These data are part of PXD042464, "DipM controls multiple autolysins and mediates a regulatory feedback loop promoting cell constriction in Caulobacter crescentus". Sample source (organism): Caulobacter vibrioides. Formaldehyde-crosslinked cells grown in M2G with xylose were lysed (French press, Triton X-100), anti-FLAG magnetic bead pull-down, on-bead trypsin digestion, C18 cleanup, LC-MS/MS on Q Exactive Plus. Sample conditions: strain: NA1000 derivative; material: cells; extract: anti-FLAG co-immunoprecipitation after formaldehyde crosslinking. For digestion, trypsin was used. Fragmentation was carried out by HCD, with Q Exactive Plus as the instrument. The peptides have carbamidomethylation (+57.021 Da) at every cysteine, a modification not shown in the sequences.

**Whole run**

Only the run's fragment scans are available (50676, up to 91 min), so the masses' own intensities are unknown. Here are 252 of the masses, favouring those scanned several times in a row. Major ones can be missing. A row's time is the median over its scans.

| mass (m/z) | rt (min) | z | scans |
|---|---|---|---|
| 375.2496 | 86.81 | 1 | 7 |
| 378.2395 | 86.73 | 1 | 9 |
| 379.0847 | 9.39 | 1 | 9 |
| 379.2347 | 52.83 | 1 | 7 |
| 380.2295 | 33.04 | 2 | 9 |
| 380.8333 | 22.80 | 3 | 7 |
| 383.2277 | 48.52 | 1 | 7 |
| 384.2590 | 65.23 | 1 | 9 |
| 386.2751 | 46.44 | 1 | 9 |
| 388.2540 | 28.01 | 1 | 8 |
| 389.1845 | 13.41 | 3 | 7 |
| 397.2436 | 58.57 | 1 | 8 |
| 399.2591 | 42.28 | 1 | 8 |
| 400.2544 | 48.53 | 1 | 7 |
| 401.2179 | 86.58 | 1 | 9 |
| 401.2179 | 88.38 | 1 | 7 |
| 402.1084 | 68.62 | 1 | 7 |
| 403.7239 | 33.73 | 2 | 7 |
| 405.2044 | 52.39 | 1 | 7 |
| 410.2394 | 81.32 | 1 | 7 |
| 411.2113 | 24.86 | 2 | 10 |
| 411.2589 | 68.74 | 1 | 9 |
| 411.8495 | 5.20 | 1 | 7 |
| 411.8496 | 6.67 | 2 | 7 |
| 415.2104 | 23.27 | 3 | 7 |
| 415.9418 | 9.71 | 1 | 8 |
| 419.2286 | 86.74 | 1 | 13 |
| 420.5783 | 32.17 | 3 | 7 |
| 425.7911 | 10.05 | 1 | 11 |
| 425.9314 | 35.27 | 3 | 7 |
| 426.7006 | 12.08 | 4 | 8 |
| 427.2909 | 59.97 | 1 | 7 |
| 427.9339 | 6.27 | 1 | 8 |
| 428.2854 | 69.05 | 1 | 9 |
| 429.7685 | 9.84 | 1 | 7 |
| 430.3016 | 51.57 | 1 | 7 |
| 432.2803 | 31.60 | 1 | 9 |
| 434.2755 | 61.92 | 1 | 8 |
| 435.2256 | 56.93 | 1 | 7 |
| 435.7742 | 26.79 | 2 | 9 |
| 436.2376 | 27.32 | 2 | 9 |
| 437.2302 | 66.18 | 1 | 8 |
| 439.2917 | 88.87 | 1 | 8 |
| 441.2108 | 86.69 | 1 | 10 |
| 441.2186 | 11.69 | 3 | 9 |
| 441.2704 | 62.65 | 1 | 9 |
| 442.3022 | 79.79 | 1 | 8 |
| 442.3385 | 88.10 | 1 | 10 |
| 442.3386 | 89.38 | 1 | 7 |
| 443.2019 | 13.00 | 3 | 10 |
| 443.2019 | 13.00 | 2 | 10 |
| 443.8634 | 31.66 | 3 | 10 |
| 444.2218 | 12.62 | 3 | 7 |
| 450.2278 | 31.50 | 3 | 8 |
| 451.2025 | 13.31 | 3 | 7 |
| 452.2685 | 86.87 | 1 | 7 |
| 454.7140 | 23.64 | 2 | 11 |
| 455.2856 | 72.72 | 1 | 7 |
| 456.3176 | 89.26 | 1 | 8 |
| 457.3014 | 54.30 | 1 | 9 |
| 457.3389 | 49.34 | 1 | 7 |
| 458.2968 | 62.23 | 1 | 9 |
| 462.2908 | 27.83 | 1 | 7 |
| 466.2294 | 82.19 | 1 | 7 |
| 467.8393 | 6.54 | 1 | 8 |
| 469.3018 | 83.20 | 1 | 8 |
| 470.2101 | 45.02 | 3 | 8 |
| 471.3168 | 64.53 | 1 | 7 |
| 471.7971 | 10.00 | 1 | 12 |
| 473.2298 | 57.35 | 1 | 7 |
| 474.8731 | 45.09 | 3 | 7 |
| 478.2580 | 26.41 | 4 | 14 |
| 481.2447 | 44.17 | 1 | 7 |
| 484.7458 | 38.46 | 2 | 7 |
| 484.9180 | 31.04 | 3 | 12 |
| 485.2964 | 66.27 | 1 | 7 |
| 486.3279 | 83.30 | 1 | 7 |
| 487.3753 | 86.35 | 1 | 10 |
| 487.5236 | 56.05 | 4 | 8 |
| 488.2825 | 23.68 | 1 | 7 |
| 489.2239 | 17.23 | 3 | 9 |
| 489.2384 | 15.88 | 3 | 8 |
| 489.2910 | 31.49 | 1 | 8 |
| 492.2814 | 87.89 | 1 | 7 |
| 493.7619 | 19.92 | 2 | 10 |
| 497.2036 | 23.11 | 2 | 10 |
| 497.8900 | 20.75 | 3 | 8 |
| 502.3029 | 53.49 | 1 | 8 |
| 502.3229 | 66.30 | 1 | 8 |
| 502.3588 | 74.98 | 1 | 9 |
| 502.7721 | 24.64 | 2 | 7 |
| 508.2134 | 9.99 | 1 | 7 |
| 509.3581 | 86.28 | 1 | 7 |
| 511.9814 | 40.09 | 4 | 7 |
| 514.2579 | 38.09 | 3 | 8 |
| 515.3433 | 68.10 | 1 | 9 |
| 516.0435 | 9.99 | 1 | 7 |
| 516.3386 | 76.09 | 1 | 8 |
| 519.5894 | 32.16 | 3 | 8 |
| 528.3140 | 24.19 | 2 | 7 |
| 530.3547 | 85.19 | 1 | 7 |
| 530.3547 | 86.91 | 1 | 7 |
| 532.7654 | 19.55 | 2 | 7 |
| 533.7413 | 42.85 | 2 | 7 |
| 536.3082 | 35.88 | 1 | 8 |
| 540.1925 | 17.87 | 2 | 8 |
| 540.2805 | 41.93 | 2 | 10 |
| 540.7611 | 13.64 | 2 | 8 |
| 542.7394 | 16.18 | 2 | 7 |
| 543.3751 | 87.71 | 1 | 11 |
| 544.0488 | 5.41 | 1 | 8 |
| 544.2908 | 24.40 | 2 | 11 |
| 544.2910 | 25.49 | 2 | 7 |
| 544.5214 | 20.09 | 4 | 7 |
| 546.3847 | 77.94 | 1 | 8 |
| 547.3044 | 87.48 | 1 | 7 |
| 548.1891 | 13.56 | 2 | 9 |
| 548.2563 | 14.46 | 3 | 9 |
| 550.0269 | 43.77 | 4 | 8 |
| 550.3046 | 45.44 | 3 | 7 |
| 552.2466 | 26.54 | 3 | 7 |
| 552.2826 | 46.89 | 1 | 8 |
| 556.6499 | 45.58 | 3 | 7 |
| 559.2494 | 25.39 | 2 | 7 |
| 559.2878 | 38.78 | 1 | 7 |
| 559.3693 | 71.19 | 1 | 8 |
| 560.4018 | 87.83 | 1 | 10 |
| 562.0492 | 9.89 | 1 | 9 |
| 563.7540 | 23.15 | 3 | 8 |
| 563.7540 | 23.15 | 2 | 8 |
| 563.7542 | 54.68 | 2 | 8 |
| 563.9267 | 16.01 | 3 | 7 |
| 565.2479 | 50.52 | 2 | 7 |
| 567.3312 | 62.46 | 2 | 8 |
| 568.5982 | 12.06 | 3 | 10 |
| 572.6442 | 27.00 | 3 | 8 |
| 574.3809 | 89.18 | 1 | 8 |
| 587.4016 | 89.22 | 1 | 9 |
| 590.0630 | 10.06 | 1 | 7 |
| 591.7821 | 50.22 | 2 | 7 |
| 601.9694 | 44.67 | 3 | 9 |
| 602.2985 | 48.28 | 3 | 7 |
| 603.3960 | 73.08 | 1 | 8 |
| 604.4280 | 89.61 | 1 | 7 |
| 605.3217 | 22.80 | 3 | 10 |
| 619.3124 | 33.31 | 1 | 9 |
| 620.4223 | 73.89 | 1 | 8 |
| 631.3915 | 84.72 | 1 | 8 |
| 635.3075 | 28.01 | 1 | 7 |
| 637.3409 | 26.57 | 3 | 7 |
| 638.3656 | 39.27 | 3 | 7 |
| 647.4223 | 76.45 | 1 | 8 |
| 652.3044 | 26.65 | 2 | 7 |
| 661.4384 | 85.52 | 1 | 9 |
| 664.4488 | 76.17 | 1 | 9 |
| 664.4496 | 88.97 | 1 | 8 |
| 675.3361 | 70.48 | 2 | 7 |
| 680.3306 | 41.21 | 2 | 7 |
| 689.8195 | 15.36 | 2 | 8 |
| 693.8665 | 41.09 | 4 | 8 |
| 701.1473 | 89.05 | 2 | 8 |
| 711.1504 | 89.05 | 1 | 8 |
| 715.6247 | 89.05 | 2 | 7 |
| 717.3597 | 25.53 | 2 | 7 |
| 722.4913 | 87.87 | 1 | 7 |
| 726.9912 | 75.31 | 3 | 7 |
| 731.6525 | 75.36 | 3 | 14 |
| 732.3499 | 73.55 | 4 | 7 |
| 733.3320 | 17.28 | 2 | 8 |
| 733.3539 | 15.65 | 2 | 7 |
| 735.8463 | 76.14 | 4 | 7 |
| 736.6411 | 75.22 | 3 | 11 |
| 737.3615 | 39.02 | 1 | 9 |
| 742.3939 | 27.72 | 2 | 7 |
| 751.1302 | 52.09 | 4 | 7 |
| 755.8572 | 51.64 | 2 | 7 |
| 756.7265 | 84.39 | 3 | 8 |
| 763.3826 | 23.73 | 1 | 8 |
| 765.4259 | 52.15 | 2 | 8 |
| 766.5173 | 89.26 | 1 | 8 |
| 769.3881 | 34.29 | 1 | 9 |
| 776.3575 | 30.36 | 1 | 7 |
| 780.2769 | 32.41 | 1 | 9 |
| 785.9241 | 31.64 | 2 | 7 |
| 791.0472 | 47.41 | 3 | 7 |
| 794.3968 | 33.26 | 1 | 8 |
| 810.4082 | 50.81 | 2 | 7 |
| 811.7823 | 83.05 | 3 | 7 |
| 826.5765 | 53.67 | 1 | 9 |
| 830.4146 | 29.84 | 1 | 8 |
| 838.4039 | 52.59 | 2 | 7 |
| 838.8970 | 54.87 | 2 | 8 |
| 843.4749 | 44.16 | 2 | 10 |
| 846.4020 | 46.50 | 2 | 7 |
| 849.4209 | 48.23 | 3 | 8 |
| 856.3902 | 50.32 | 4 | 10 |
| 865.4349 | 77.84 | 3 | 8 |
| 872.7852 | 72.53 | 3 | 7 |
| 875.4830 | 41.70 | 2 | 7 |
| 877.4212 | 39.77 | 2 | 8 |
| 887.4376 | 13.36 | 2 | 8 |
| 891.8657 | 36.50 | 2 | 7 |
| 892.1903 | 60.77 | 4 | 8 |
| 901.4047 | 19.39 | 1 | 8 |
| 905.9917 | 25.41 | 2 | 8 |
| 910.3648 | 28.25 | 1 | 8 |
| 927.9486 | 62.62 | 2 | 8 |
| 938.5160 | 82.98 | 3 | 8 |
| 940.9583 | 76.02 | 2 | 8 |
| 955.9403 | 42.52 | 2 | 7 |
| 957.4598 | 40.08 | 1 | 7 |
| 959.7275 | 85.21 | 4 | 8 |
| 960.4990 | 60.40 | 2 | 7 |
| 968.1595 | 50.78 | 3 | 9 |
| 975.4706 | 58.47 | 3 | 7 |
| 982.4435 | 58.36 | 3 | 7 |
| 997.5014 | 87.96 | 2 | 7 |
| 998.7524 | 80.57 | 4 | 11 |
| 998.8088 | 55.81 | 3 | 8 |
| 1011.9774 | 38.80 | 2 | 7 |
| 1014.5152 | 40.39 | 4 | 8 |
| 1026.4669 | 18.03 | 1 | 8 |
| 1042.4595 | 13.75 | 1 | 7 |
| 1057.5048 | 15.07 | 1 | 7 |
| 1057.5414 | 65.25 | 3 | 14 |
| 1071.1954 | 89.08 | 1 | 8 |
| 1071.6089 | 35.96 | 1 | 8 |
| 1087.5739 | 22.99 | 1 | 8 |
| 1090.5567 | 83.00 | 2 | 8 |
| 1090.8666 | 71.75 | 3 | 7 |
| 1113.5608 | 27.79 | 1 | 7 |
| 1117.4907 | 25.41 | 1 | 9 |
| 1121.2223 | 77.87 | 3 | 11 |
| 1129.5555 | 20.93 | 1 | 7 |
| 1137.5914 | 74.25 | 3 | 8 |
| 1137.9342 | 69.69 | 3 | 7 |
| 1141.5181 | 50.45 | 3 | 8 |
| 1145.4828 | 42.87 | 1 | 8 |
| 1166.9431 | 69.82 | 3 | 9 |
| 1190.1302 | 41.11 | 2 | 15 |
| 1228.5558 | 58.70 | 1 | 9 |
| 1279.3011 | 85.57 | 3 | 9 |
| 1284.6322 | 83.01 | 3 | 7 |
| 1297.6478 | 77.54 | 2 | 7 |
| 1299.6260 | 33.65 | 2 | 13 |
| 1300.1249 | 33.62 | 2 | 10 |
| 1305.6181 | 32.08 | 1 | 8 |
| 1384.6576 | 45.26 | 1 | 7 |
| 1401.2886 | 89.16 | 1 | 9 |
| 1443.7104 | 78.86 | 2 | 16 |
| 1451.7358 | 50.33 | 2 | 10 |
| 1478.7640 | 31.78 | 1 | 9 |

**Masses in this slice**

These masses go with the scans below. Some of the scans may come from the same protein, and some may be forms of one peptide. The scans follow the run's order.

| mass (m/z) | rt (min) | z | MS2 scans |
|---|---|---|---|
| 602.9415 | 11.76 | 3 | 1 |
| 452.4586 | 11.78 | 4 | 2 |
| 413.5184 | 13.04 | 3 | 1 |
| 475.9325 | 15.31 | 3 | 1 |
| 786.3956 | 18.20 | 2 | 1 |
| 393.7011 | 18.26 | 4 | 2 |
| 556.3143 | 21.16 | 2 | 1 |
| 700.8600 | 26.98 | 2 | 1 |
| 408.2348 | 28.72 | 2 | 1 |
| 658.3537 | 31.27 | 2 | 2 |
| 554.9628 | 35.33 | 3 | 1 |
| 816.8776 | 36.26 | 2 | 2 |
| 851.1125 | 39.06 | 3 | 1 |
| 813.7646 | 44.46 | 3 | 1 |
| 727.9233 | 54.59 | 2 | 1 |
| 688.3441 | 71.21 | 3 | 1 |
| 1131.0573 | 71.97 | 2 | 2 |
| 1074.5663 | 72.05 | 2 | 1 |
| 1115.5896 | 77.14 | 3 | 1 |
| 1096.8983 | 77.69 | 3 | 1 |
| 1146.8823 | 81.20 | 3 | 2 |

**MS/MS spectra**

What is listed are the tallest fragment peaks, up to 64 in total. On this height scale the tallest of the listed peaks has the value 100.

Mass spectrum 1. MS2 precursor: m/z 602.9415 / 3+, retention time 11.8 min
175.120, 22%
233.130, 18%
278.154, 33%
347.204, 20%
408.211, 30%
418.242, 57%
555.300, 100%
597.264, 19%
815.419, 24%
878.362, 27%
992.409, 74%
Peaks accounted for: y1 at 175.120 | y3 at 347.204 | y4 at 418.242 | y5 at 555.300 | y5(2+) at 278.154 | y7 at 815.419 | y7(2+) at 408.211 | b7 at 878.362 | b8 at 992.409 | p-17(3+) at 597.264
Proposed peptides:
1. QRYEDEGNPYHATAR	90%

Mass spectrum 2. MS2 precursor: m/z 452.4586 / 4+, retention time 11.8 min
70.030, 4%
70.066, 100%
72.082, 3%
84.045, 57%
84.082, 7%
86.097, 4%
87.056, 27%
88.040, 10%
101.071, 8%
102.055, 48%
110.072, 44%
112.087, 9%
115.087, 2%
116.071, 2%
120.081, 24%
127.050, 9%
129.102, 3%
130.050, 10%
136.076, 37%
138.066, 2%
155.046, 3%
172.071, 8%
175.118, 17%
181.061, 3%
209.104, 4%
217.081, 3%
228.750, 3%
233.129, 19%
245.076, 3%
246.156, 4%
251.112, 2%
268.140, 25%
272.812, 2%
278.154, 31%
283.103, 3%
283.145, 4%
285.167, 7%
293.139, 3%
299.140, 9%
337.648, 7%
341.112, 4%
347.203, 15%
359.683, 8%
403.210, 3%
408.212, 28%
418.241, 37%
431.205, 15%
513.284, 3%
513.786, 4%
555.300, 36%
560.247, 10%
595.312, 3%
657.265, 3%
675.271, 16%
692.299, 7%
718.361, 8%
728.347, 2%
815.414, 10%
Same neutral mass as scan 1, in a different charge state and at about the same time. Recurring here: scan 1's y1, y3, y4, y5, y5(2+), y7 and y7(2+).
Peaks accounted for: y1 at 175.118 | y2 at 246.156 | y3 at 347.203 | y4 at 418.241 | y5 at 555.300 | y5(2+) at 278.154 | y6 at 718.361 | y6(2+) at 359.683 | y7 at 815.414 | y7(2+) at 408.212 | b2 at 285.167 | b5 at 692.299 | b2-17 at 268.140 | b3-17 at 431.205 | b5-17 at 675.271 | b5-18(2+) at 337.648 | a1 at 101.071 | int GN at 172.071 | int HA at 209.104 | int ED-28 at 217.081 | int ED at 245.076 | Imm-P at 70.066 | Imm-E-18 at 84.045 | Imm-N at 87.056 | Imm-D at 88.040 | Imm-E at 102.055 | Imm-H at 110.072 | Imm-R-17 at 112.087 | Imm-Y at 136.076
Proposed peptides:
1. QRYEDEGNPYHATAR	99%

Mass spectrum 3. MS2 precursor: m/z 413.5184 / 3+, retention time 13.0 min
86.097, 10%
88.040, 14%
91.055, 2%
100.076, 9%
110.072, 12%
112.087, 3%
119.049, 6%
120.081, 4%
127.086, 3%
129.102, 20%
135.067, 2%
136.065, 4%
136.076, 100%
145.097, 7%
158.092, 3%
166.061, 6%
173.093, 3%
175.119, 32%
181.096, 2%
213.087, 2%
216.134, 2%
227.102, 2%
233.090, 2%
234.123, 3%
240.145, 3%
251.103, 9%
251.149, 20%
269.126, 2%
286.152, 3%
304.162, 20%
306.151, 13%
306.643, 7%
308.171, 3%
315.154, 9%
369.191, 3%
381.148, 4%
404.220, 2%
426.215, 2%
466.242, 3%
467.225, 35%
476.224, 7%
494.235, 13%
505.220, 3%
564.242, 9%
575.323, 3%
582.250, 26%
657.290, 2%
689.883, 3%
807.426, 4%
Peaks accounted for: y1 at 175.119 | y2 at 304.162 | y3 at 467.225 | y4 at 582.250 | b2 at 251.149 | b3 at 308.171 | b5 at 494.235 | y1-17 at 158.092 | y2-18 at 286.152 | y4-18 at 564.242 | b5-18 at 476.224 | a5 at 466.242 | int HGEG at 381.148 | Imm-L/I at 86.097 | Imm-D at 88.040 | Imm-H at 110.072 | Imm-R-17 at 112.087 | Imm-Y at 136.076
Proposed peptides:
1. LHGEGYDYER	99%

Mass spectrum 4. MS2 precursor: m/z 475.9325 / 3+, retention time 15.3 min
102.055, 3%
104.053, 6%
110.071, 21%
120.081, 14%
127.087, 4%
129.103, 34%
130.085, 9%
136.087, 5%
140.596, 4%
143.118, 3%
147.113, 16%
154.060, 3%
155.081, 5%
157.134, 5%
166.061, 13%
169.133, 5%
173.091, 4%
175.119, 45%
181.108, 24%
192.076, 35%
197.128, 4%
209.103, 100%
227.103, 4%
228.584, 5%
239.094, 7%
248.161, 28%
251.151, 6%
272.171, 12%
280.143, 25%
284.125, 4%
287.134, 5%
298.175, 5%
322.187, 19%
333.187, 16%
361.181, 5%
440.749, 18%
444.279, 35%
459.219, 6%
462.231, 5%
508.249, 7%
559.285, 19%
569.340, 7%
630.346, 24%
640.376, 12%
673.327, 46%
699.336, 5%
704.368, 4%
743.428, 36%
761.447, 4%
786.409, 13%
Peaks accounted for: y1 at 175.119 | y3 at 333.187 | y4 at 462.231 | y5 at 559.285 | y5(2+) at 280.143 | y7 at 673.327 | y8 at 786.409 | b6 at 569.340 | b7 at 640.376 | int GPE at 284.125 | Imm-E at 102.055
Proposed peptides:
1. AKVAQAALGGPESAR	99%

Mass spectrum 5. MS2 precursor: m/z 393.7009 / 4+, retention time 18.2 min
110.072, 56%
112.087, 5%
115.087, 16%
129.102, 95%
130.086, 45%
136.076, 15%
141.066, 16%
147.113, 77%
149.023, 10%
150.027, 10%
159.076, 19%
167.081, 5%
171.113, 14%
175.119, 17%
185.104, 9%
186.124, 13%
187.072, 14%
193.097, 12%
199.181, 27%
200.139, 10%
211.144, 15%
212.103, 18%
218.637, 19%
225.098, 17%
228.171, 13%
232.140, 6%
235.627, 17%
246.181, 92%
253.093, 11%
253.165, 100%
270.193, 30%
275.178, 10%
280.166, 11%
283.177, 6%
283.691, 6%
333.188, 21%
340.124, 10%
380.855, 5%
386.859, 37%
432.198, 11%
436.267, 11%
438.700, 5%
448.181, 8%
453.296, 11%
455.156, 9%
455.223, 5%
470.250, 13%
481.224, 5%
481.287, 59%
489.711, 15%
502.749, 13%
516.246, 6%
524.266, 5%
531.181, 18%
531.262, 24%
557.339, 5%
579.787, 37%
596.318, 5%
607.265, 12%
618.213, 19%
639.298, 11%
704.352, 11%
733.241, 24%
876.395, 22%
Peaks accounted for: y1 at 147.113 | y2 at 246.181 | y4 at 524.266 | y5 at 639.298 | y7(2+) at 432.198 | y8(2+) at 489.711 | b2 at 270.193 | b4 at 481.287 | y1-18 at 129.102 | y1-17 at 130.086 | y2-18 at 228.171 | b2-17 at 253.165 | b3-18(2+) at 175.119 | b4-18(2+) at 232.140 | b9-17(2+) at 516.246 | a4 at 453.296 | int PN at 212.103 | int SH at 225.098 | int HD at 253.093 | int DSH at 340.124 | int HDYD at 531.181 | Imm-H at 110.072 | Imm-R-17 at 112.087 | Imm-Y at 136.076
Proposed peptides:
1. LRPNIDSHDYDVK	99%

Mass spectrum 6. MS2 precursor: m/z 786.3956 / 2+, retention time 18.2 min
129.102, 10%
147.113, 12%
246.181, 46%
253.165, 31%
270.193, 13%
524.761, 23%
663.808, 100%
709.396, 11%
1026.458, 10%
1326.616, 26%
Same neutral mass as scan 5, in a different charge state and at about the same time. Recurring here: scan 5's b2, y1 and y2.
Peaks accounted for: y1 at 147.113 | y2 at 246.181 | b2 at 270.193 | b6 at 709.396 | b9(2+) at 524.761 | b11 at 1326.616 | b11(2+) at 663.808 | y1-18 at 129.102 | b2-17 at 253.165
Proposed peptides:
1. LRPNIDSHDYDVK	90%

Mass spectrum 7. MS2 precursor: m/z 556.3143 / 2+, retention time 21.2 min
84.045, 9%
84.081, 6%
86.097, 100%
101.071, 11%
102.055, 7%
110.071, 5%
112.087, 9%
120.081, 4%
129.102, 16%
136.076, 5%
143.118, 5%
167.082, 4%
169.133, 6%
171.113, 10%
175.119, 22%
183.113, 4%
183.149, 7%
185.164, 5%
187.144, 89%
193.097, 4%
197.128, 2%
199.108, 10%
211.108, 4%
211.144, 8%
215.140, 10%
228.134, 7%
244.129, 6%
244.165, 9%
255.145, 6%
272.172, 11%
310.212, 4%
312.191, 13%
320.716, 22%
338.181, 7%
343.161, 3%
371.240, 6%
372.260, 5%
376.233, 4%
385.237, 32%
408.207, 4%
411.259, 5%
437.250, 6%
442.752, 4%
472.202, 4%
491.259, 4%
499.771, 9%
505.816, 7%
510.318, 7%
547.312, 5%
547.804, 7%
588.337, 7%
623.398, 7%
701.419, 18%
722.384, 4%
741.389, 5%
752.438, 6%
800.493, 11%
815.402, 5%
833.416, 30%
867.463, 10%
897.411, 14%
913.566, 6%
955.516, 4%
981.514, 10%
Peaks accounted for: y1 at 175.119 | y2 at 272.172 | y3 at 371.240 | y5(2+) at 320.716 | y6(2+) at 385.237 | y7(2+) at 442.752 | y8(2+) at 499.771 | b2 at 228.134 | b3 at 343.161 | b4 at 472.202 | b6 at 741.389 | y2-17 at 255.145 | y4-17 at 510.318 | y5-17 at 623.398 | y6-17 at 752.438 | y6-18(2+) at 376.233 | y7-17 at 867.463 | y8-17 at 981.514 | y8-17(2+) at 491.259 | b2-17 at 211.108 | p-18(2+) at 547.312 | p-17(2+) at 547.804 | int VP-28 at 169.133 | int VP at 197.128 | Imm-E-18 at 84.045 | Imm-L/I at 86.097 | Imm-E at 102.055 | Imm-R-17 at 112.087
Proposed peptides:
1. INDEIRVPR	99%
Likely also present: TPLVLTDKPK/2 at m/z 556.34, with b2 at 199.108 | y2 at 244.165 | b3 at 312.191 | y3 at 372.260 | b4 at 411.259 | y5 at 588.337 | y6 at 701.419 | y8 at 913.566

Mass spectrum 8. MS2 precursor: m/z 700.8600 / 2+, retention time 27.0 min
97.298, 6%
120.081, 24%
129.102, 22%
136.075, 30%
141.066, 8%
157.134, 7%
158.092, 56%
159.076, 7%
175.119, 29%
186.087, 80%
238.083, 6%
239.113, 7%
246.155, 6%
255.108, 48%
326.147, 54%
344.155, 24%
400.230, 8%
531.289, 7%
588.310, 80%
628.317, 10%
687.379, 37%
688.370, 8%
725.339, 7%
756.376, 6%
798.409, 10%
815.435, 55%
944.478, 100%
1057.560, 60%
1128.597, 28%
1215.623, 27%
Peaks accounted for: y1 at 175.119 | y2 at 246.155 | y5 at 531.289 | y6 at 588.310 | y7 at 687.379 | y8 at 815.435 | y9 at 944.478 | y10 at 1057.560 | y11 at 1128.597 | y12 at 1215.623 | b2 at 186.087 | b4 at 344.155 | y8-17 at 798.409 | b3-18 at 255.108 | b4-18 at 326.147 | a2 at 158.092 | int AS-18 at 141.066 | int AS at 159.076
Proposed peptides:
1. NASAIEQVGGEVAR	99%

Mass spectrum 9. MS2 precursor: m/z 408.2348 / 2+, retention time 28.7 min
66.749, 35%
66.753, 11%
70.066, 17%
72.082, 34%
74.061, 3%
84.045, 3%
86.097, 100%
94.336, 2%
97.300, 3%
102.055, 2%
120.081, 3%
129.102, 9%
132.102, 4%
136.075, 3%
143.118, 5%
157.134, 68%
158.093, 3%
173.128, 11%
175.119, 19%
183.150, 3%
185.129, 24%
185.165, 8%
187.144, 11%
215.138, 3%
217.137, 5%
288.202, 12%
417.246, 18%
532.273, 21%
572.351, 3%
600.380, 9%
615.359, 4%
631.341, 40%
Peaks accounted for: y1 at 175.119 | y2 at 288.202 | y3 at 417.246 | y4 at 532.273 | y5 at 631.341 | b2 at 185.129 | y1-17 at 158.093 | a2 at 157.134 | Imm-V at 72.082 | Imm-E-18 at 84.045 | Imm-L/I at 86.097 | Imm-E at 102.055
Proposed peptides:
1. ALVDELR	99%

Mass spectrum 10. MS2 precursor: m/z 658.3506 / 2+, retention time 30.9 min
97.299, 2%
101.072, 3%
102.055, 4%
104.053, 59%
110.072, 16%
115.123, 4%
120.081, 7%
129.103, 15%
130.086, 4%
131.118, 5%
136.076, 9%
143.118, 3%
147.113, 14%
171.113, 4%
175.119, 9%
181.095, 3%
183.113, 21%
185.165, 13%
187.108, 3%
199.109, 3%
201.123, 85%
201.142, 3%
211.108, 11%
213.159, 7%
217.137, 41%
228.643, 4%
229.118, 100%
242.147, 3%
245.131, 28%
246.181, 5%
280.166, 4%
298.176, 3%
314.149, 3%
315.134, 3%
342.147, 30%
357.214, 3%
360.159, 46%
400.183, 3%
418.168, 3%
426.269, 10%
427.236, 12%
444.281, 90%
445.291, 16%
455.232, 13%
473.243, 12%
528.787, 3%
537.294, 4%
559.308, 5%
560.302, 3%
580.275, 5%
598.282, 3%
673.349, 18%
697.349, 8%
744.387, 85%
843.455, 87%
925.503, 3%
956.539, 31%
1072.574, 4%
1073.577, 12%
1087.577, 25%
Peaks accounted for: y1 at 147.113 | y2 at 246.181 | y4 at 444.281 | y5 at 559.308 | y6 at 673.349 | y7 at 744.387 | y8 at 843.455 | y9 at 956.539 | y10 at 1087.577 | b2 at 229.118 | b3 at 360.159 | b4 at 473.243 | y1-18 at 129.103 | y1-17 at 130.086 | y4-18 at 426.269 | b2-18 at 211.108 | b3-18 at 342.147 | b4-18 at 455.232 | a1 at 102.055 | a2 at 201.123 | int VA-28 at 143.118 | int VA at 171.113 | int PT-18 at 181.095 | int IV-28 at 185.165 | int PT at 199.109 | int IV at 213.159 | int MI-28 at 217.137 | int MI at 245.131 | int PTV-18 at 280.166 | int PTV at 298.176 | int VAND at 400.183 | Imm-M at 104.053
Proposed peptides:
1. EVMIVANDPTVK	99%

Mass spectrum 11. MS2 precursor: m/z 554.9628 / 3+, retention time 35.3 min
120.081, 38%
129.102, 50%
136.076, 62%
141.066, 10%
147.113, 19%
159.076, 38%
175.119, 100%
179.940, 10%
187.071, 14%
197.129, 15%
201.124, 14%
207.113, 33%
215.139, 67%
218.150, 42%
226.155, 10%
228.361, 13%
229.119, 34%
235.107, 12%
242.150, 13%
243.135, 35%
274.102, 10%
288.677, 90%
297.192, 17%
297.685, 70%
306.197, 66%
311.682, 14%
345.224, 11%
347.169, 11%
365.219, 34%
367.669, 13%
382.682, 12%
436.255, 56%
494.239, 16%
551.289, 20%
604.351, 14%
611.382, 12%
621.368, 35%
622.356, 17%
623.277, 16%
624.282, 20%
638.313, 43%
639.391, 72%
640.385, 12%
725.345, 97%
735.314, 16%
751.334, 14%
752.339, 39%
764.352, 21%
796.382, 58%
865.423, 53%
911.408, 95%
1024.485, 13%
Peaks accounted for: y1 at 147.113 | y2 at 218.150 | y3 at 365.219 | y4 at 436.255 | y6 at 638.313 | y7 at 725.345 | y8 at 796.382 | y9 at 911.408 | y10 at 1024.485 | b2 at 226.155 | y1-18 at 129.102 | y2-17 at 201.124 | b6-18 at 621.368 | b6-17 at 622.356 | b6-17(2+) at 311.682 | int DAS at 274.102 | Imm-F at 120.081
Proposed peptides:
1. PKLNSVIDASSDAFAK	99%

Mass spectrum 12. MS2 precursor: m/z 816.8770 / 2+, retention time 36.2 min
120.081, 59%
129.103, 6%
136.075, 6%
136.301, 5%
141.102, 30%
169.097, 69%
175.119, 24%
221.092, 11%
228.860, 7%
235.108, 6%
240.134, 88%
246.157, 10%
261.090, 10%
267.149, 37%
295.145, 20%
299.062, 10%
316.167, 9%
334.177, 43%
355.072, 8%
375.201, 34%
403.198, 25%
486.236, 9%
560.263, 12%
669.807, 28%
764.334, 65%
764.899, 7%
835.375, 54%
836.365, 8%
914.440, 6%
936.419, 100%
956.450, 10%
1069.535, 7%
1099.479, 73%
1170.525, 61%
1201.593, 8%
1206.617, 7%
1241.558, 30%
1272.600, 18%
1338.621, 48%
Peaks accounted for: y1 at 175.119 | y2 at 246.157 | y3 at 375.201 | y7 at 764.334 | y8 at 835.375 | y9 at 936.419 | y10 at 1099.479 | y11 at 1170.525 | y12 at 1241.558 | y13 at 1338.621 | y13(2+) at 669.807 | b2 at 295.145 | a2 at 267.149 | int PA-28 at 141.102 | int PA at 169.097 | int AY at 235.108 | int PAA at 240.134 | int FPA at 316.167 | int PAAY at 403.198 | Imm-F at 120.081 | Imm-Y at 136.075
Proposed peptides:
1. FFPAAYTAGCTAEAR	99%

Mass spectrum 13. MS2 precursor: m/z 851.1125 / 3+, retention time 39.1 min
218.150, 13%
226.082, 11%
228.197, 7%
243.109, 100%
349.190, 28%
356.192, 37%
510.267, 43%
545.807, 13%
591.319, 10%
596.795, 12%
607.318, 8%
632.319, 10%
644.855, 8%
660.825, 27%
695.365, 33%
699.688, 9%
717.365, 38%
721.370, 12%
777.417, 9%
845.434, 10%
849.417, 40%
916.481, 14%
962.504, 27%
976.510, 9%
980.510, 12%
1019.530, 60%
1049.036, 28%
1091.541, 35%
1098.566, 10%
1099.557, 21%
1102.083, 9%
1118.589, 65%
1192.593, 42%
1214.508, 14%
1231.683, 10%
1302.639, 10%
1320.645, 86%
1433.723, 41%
Peaks accounted for: y2 at 218.150 | y3 at 349.190 | y5 at 591.319 | y8 at 976.510 | y9 at 1091.541 | y10 at 1192.593 | y10(2+) at 596.795 | y11(2+) at 632.319 | y12 at 1320.645 | y12(2+) at 660.825 | y13 at 1433.723 | y13(2+) at 717.365 | y19(2+) at 980.510 | y20(2+) at 1049.036 | y21(2+) at 1098.566 | b2 at 243.109 | b3 at 356.192 | b6 at 721.370 | b8 at 849.417 | b9 at 962.504 | b10 at 1019.530 | b10(2+) at 510.267 | b11 at 1118.589 | b12 at 1231.683 | b13(2+) at 644.855 | b21(2+) at 1102.083 | y12-18 at 1302.639 | b2-17 at 226.082 | p-17(3+) at 845.434
Proposed peptides:
1. NQIVHEGAIGVLGATDEQKLEMAK	99%

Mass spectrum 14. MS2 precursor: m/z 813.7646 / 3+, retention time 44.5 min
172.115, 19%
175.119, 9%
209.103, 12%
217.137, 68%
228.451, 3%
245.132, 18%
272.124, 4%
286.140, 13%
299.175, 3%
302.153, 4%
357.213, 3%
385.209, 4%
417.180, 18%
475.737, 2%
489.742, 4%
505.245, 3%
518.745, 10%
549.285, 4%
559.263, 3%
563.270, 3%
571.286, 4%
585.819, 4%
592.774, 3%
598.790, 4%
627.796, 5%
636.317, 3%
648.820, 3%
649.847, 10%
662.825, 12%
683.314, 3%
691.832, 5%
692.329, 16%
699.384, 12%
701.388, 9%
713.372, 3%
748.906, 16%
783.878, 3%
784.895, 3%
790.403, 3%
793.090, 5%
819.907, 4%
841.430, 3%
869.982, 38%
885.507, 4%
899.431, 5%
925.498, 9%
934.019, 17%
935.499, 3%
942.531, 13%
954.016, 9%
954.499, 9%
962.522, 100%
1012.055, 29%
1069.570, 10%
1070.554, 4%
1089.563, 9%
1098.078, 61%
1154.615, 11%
Peaks accounted for: y1 at 175.119 | y11(2+) at 585.819 | y12(2+) at 649.847 | y13(2+) at 699.384 | y16(2+) at 869.982 | y17(2+) at 934.019 | y18(2+) at 962.522 | y19(2+) at 1012.055 | y20(2+) at 1069.570 | y21(2+) at 1098.078 | y22(2+) at 1154.615 | b2 at 245.132 | b3 at 302.153 | b4 at 417.180 | y17-17(2+) at 925.498 | y18-17(2+) at 954.016 | y21-17(2+) at 1089.563 | b7-18 at 683.314 | a2 at 217.137 | int GDV at 272.124 | int LGD at 286.140 | int LGDV at 385.209
Proposed peptides:
1. MLGDVGQIEVVQANVRNPSSVAR	99%

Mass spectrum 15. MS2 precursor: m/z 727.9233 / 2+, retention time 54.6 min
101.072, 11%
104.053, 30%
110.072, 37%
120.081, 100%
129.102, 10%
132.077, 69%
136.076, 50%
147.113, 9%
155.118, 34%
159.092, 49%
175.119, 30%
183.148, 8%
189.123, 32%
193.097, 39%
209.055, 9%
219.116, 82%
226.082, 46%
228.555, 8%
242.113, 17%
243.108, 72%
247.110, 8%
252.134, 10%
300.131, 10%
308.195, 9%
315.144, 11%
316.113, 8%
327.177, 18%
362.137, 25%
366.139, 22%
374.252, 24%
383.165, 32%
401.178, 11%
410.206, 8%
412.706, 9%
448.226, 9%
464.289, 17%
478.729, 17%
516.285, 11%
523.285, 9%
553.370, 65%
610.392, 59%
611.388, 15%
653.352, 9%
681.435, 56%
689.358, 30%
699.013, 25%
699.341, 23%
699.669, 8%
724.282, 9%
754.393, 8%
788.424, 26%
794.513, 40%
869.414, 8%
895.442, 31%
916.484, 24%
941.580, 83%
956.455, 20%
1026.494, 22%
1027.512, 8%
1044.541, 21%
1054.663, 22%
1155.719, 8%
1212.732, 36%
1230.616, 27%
Peaks accounted for: y1 at 147.113 | y5 at 553.370 | y6 at 610.392 | y7 at 681.435 | y8 at 794.513 | y9 at 941.580 | y10 at 1054.663 | y11 at 1155.719 | y12 at 1212.732 | b2 at 243.108 | b3 at 300.131 | b4 at 401.178 | y1-18 at 129.102 | b2-17 at 226.082 | b4-18 at 383.165 | int GPP at 252.134 | int PPL at 308.195 | Imm-Q at 101.072 | Imm-F at 120.081
Proposed peptides:
1. NQGTIFLAGPPLVK	99%

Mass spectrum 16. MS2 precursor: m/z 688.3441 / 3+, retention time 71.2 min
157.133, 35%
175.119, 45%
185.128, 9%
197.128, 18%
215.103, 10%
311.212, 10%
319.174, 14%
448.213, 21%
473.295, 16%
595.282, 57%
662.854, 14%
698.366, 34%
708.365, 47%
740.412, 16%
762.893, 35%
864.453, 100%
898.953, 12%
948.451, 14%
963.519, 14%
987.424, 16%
Peaks accounted for: y1 at 175.119 | y3 at 319.174 | y4 at 448.213 | y5 at 595.282 | y6 at 708.365 | y8 at 864.453 | y9 at 963.519 | b2 at 185.128 | b10 at 987.424 | a2 at 157.133
Proposed peptides:
1. ALDGAEGCVNLVGVLFESGR	90%

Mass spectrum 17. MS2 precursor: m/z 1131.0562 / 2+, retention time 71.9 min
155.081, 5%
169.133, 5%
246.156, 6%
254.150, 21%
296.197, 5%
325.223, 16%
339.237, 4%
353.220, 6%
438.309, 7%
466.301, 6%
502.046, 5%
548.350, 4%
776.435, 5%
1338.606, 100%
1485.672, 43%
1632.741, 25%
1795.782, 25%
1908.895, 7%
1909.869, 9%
Peaks accounted for: y2 at 246.156 | y13 at 1338.606 | y14 at 1485.672 | y15 at 1632.741 | y17 at 1908.895 | b2 at 155.081 | b3 at 254.150 | b4 at 353.220 | b5 at 466.301 | b7 at 776.435 | a4 at 325.223 | a5 at 438.309 | int PVV at 296.197
Proposed peptides:
1. GPVVLYFFPAAYTAGCTAEAR	90%

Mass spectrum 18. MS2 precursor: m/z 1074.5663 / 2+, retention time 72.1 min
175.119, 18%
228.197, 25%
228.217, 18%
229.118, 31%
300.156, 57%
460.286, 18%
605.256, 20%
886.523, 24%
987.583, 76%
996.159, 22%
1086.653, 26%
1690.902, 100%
Peaks accounted for: y1 at 175.119 | y4 at 460.286 | y9 at 987.583 | y10 at 1086.653 | y15 at 1690.902 | b2 at 229.118 | b3 at 300.156 | int PYTDQ at 605.256
Proposed peptides:
1. DLAASPYTDQVTLELATALR	90%

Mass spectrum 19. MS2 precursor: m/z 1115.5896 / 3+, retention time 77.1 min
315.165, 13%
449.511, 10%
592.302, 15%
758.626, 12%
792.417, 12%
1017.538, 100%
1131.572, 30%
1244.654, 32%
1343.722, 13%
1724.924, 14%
Peaks accounted for: y5 at 592.302 | y7 at 792.417 | y11 at 1131.572 | y12 at 1244.654 | y13 at 1343.722 | y17 at 1724.924 | b3 at 315.165
Proposed peptides:
1. VTNVAGIDVYDVNFLGPVQVLNPGATVSQTTR	90%

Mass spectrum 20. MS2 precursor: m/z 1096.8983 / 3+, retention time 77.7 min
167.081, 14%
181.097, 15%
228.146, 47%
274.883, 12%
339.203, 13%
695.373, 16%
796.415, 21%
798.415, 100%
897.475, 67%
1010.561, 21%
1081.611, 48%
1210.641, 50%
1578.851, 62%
Peaks accounted for: y6 at 798.415 | y7 at 897.475 | y8 at 1010.561 | y9 at 1081.611 | y10 at 1210.641 | y14 at 1578.851 | int PGLA at 339.203
Proposed peptides:
1. SDNVAEQGLPGLAEAGVTPTAVEAIVPSYLYR via the M+1 peak	55%
2. another sequence or form	45%

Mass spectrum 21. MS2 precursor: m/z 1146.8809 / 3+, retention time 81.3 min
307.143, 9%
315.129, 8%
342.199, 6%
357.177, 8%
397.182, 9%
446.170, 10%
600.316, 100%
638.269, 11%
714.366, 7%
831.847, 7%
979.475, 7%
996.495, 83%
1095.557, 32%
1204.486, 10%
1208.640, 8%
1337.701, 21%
Peaks accounted for: y2 at 307.143 | y5 at 600.316 | y6 at 714.366 | y9 at 996.495 | y10 at 1095.557 | y11 at 1208.640 | y12 at 1337.701 | b3 at 315.129 | b4 at 446.170 | b12 at 1204.486 | y9-17 at 979.475 | int LDL at 342.199 | int PTAS at 357.177 | int PNAN at 397.182
Proposed peptides:
1. QGEMPTASAMEAAEEAGLDLVEIVPNANPPVCK	90%

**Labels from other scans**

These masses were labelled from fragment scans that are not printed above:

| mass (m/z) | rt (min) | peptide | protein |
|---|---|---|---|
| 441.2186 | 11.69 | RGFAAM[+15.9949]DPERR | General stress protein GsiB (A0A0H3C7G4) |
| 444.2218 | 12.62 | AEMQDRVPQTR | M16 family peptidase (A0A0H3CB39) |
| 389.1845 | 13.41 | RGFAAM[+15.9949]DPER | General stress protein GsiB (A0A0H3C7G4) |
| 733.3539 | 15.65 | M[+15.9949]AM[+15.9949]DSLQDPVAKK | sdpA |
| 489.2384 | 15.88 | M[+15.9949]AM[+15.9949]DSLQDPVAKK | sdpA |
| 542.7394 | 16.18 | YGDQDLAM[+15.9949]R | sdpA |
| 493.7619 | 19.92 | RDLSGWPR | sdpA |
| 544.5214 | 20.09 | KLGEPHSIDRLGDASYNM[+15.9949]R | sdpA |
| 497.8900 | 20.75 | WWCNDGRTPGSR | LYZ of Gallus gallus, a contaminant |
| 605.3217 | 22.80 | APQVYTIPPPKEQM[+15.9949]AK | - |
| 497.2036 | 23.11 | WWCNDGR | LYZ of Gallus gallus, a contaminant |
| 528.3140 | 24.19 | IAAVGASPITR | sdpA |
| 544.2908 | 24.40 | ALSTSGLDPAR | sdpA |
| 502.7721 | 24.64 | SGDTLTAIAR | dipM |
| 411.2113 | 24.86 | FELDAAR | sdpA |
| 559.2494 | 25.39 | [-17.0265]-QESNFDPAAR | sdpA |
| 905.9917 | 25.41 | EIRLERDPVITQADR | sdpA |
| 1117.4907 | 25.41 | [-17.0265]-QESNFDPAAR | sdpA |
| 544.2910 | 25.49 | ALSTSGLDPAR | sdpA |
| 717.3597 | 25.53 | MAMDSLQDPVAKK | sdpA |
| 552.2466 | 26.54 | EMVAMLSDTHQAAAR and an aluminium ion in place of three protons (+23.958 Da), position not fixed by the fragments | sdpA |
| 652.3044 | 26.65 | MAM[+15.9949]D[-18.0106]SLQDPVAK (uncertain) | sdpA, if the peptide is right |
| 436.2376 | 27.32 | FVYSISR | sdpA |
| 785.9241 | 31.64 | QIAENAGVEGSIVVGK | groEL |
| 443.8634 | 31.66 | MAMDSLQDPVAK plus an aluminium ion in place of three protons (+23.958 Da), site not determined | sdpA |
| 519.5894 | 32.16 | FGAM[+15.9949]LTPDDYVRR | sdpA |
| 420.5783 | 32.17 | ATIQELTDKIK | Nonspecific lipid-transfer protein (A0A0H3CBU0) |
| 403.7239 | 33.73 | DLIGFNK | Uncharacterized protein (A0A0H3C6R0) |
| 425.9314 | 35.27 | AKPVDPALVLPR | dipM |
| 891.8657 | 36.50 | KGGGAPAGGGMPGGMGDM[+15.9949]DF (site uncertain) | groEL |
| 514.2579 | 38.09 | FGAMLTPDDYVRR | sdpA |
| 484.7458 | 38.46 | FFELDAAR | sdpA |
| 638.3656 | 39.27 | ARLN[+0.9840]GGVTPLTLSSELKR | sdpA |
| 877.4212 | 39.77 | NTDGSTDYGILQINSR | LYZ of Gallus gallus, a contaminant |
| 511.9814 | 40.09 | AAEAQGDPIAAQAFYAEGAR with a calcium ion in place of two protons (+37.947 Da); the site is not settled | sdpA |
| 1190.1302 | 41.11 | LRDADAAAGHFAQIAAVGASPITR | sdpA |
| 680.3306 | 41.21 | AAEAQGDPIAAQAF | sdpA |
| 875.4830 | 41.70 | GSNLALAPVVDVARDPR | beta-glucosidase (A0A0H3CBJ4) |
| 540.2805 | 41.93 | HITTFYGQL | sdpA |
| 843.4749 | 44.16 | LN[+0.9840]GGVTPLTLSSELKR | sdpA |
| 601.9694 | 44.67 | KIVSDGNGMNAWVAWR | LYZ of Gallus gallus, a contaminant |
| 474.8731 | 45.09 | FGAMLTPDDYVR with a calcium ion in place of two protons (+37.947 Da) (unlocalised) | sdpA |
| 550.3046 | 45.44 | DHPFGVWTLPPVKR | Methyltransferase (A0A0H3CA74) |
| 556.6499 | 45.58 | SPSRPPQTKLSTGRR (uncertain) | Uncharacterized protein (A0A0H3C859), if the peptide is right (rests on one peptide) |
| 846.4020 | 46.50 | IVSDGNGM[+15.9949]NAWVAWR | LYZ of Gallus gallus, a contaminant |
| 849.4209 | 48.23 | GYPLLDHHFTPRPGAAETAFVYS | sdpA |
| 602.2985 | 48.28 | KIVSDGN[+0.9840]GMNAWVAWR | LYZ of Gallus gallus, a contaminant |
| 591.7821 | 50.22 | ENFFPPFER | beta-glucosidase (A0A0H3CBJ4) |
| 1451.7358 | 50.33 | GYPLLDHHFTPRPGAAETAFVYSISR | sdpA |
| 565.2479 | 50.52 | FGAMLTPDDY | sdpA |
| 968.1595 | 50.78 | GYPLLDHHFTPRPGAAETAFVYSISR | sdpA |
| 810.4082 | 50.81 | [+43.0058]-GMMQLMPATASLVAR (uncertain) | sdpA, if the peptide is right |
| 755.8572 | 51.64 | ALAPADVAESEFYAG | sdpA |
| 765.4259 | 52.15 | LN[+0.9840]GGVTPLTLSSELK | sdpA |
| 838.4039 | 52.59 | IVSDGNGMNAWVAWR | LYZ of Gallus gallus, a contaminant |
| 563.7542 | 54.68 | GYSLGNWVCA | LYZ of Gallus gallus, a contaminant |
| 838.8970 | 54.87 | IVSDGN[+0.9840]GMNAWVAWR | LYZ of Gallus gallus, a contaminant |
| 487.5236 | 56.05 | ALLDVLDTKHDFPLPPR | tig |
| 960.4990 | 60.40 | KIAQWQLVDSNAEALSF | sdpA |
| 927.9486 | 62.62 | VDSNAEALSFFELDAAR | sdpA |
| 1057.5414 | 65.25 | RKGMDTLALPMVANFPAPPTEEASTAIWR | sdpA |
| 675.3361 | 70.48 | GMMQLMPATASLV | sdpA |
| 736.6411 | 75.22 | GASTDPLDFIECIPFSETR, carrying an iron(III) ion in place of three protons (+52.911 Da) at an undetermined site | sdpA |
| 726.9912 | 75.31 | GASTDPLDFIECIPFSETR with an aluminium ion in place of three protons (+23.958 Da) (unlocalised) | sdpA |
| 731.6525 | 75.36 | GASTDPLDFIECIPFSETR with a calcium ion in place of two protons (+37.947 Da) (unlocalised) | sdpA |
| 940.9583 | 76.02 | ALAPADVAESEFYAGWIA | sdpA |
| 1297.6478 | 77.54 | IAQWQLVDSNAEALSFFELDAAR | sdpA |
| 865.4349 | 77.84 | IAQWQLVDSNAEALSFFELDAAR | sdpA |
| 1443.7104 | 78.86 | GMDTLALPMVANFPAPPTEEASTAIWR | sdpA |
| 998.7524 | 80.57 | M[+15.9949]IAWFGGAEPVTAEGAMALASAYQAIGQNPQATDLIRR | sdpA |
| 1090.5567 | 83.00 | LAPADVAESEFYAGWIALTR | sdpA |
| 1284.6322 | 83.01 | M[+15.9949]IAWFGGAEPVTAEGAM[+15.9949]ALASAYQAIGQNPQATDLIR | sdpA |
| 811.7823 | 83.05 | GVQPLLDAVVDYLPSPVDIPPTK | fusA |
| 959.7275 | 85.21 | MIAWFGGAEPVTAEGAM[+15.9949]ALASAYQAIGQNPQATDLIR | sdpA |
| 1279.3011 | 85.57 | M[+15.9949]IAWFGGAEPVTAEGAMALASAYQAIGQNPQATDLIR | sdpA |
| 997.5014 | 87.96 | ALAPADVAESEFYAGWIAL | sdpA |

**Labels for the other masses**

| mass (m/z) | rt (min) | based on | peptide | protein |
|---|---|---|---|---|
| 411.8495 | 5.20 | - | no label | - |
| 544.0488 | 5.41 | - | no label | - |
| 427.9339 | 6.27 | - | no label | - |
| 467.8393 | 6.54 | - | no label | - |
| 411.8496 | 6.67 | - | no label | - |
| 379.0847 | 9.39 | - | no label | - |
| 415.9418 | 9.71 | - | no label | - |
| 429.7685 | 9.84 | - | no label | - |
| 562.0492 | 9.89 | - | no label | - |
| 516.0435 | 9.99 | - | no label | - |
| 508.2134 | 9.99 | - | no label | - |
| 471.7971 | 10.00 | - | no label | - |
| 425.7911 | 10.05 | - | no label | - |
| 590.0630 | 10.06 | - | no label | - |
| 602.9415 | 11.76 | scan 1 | QRYEDEGNPYHATAR | Methylcrotonyl-CoA carboxylase carboxyl transferase subunit (A0A0H3CBL1) |
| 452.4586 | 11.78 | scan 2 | QRYEDEGNPYHATAR | Methylcrotonyl-CoA carboxylase carboxyl transferase subunit (A0A0H3CBL1) |
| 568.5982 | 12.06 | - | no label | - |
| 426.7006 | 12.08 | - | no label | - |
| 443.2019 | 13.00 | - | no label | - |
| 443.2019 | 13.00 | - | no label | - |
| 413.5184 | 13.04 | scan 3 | LHGEGYDYER | Alkaline phosphatase (A0A0H3CCE1) |
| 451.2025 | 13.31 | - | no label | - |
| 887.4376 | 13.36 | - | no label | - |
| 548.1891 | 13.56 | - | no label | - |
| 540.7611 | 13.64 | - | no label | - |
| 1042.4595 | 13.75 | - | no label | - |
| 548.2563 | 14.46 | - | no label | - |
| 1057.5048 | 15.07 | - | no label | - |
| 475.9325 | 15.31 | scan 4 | AKVAQAALGGPESAR | Methylcrotonyl-CoA carboxylase carboxyl transferase subunit (A0A0H3CBL1) |
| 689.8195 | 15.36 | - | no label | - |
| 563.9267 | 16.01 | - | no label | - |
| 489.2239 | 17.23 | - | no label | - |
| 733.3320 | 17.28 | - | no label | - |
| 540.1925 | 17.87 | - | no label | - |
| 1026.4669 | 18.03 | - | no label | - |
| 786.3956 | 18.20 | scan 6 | LRPNIDSHDYDVK | infC |
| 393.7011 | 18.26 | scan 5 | LRPNIDSHDYDVK | infC |
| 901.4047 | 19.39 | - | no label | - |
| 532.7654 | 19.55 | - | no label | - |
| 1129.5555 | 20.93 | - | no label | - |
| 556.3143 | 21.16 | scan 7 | INDEIRVPR | infC |
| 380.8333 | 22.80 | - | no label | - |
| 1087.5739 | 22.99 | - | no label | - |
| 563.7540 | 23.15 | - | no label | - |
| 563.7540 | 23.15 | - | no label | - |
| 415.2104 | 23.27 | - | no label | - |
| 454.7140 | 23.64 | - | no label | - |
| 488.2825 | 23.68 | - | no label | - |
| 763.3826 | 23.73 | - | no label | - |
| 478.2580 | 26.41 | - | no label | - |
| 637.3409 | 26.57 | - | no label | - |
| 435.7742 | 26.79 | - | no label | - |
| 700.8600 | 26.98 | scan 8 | NASAIEQVGGEVAR | podJ |
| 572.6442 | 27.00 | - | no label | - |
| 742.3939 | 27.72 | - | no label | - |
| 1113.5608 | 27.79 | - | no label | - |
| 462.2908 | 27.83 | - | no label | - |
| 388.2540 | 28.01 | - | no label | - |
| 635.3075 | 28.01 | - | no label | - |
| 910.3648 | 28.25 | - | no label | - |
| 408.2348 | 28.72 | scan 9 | ALVDELR | Methylcrotonyl-CoA carboxylase carboxyl transferase subunit (A0A0H3CBL1) |
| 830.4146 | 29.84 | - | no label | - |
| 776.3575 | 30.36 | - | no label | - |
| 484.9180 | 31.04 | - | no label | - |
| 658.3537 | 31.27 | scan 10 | EVMIVANDPTVK | Methylcrotonyl-CoA carboxylase carboxyl transferase subunit (A0A0H3CBL1) |
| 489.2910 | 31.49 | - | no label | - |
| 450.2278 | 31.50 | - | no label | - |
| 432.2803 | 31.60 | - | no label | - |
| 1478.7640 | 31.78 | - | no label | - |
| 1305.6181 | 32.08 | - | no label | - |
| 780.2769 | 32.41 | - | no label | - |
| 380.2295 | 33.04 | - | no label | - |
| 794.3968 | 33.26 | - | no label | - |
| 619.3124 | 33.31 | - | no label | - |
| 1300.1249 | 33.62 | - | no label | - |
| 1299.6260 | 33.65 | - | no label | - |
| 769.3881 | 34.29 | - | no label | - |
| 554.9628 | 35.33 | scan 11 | PKLNSVIDASSDAFAK | Methylcrotonyl-CoA carboxylase carboxyl transferase subunit (A0A0H3CBL1) |
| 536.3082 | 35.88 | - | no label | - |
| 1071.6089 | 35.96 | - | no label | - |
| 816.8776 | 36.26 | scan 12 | FFPAAYTAGCTAEAR | thioredoxin-dependent peroxiredoxin (A0A0H3C7B2) |
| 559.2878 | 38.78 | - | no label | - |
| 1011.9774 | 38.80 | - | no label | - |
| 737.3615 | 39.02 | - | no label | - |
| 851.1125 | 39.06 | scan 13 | NQIVHEGAIGVLGATDEQKLEMAK | yidC |
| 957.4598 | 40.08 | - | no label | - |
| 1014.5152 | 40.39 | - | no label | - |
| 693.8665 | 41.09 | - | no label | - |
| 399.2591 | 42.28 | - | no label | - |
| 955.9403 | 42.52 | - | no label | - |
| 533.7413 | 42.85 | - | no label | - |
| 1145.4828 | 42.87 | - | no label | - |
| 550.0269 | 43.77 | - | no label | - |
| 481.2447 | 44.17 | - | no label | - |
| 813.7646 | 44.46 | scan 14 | MLGDVGQIEVVQANVRNPSSVAR | NADH-ubiquinone oxidoreductase subunit (A0A0H3CCA7) |
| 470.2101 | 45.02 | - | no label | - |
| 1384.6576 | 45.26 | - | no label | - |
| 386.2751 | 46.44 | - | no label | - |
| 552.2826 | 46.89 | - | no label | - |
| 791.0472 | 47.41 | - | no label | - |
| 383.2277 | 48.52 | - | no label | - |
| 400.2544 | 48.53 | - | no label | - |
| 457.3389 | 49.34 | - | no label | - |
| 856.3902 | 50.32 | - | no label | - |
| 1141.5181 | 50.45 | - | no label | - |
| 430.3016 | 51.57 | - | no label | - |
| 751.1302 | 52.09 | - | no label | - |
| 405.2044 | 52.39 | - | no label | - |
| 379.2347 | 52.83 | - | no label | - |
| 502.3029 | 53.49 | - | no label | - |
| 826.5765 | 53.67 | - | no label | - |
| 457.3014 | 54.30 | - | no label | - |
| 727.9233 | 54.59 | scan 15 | NQGTIFLAGPPLVK | Methylcrotonyl-CoA carboxylase carboxyl transferase subunit (A0A0H3CBL1) |
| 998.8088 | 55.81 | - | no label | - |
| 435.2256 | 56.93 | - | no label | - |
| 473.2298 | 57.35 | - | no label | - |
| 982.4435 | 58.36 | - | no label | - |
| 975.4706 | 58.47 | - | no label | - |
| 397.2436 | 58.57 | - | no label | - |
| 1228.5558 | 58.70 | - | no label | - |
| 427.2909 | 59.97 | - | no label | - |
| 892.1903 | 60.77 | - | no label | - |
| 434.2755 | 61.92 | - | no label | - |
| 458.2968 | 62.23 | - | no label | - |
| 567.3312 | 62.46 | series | likely a PEG-type polymer or detergent, in a series 44.026 Da apart in neutral mass | - |
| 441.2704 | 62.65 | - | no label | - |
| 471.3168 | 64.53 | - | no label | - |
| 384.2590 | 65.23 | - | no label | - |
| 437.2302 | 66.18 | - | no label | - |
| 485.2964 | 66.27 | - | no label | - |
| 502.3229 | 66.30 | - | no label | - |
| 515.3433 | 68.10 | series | likely a PEG-type polymer or detergent, in a series 44.026 Da apart in neutral mass | - |
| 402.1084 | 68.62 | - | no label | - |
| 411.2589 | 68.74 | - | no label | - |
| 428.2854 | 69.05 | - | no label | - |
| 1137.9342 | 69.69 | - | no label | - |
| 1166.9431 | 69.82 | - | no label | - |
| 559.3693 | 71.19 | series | likely a PEG-type polymer or detergent, in a series 44.026 Da apart in neutral mass | - |
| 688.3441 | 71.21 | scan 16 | ALDGAEGCVNLVGVLFESGR | NADH-ubiquinone oxidoreductase subunit (A0A0H3CCA7) |
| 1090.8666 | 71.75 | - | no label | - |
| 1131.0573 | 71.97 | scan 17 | GPVVLYFFPAAYTAGCTAEAR | thioredoxin-dependent peroxiredoxin (A0A0H3C7B2) |
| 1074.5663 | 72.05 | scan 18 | DLAASPYTDQVTLELATALR | Alkaline phosphatase (A0A0H3CCE1) |
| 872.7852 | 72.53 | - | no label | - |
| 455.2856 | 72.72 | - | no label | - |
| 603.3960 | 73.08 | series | likely a PEG-type polymer or detergent, in a series 44.026 Da apart in neutral mass | - |
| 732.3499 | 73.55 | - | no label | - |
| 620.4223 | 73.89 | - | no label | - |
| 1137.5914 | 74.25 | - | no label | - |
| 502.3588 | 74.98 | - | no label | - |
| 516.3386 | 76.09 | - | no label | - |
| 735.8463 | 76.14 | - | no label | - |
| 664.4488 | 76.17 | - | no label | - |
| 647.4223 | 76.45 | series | likely a PEG-type polymer or detergent, in a series 44.026 Da apart in neutral mass | - |
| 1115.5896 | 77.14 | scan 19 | VTNVAGIDVYDVNFLGPVQVLNPGATVSQTTR | yidC |
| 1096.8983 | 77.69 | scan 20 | SDNVAEQGLPGLAEAGVTPTAVEAIVPSYLYR via the M+1 peak (uncertain) | NADH-ubiquinone oxidoreductase subunit (A0A0H3CCA7), if the peptide is right |
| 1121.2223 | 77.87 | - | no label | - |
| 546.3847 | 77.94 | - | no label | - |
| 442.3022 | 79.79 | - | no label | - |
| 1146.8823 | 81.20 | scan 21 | QGEMPTASAMEAAEEAGLDLVEIVPNANPPVCK | infC |
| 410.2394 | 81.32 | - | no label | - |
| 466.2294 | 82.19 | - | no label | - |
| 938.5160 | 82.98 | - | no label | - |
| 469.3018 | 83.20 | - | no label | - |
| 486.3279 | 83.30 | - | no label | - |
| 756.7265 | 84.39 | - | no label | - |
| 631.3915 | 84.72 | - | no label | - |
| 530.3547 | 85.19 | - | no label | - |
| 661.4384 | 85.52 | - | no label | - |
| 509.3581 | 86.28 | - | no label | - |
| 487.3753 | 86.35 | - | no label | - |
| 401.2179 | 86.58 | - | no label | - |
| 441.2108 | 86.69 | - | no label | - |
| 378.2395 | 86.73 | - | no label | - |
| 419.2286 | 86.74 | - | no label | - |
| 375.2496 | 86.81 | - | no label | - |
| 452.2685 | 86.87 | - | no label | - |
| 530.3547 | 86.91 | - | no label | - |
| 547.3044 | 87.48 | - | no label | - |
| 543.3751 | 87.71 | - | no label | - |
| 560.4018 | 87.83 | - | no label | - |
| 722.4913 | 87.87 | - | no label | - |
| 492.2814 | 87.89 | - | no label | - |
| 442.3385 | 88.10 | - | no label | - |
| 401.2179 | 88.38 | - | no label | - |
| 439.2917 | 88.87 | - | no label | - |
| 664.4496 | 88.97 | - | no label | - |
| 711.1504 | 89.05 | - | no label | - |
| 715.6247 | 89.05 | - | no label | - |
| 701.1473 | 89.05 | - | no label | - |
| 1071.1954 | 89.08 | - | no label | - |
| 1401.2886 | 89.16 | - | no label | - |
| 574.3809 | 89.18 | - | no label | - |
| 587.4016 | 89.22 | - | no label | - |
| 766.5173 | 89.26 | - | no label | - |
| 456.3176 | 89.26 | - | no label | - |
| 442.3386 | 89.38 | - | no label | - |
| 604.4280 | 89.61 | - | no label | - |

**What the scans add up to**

- Scans 1, 2, 4, 9, 10, 11 and 15: 6 peptides of Methylcrotonyl-CoA carboxylase carboxyl transferase subunit (CCNA_02252, A0A0H3CBL1). These scans cover residues 2-17, 24-45, 102-113, 207-220 and 478-492 of its 530 residues.
- Scans 3 and 18: 2 peptides of Alkaline phosphatase (CCNA_02545, A0A0H3CCE1). These scans cover residues 261-280 and 357-366 of its 557 residues.
- Scans 5, 6, 7 and 21: 3 peptides of Translation initiation factor IF-3 (infC, B8H312). These scans cover residues 12-20, 31-63 and 95-107 of its 173 residues.
- Scans 12 and 17: 2 peptides of thioredoxin-dependent peroxiredoxin (CCNA_01745, A0A0H3C7B2). These scans cover residues 54-74 of its 177 residues.
- Scans 13 and 19: 2 peptides of Membrane protein insertase YidC (yidC, B8H1E8). These scans cover residues 221-244 and 289-320 of its 615 residues.
- Scans 14 and 16: 2 peptides of NADH-ubiquinone oxidoreductase subunit (CCNA_03718, A0A0H3CCA7). These scans cover residues 44-86 of its 319 residues. Scan 20 may belong here too.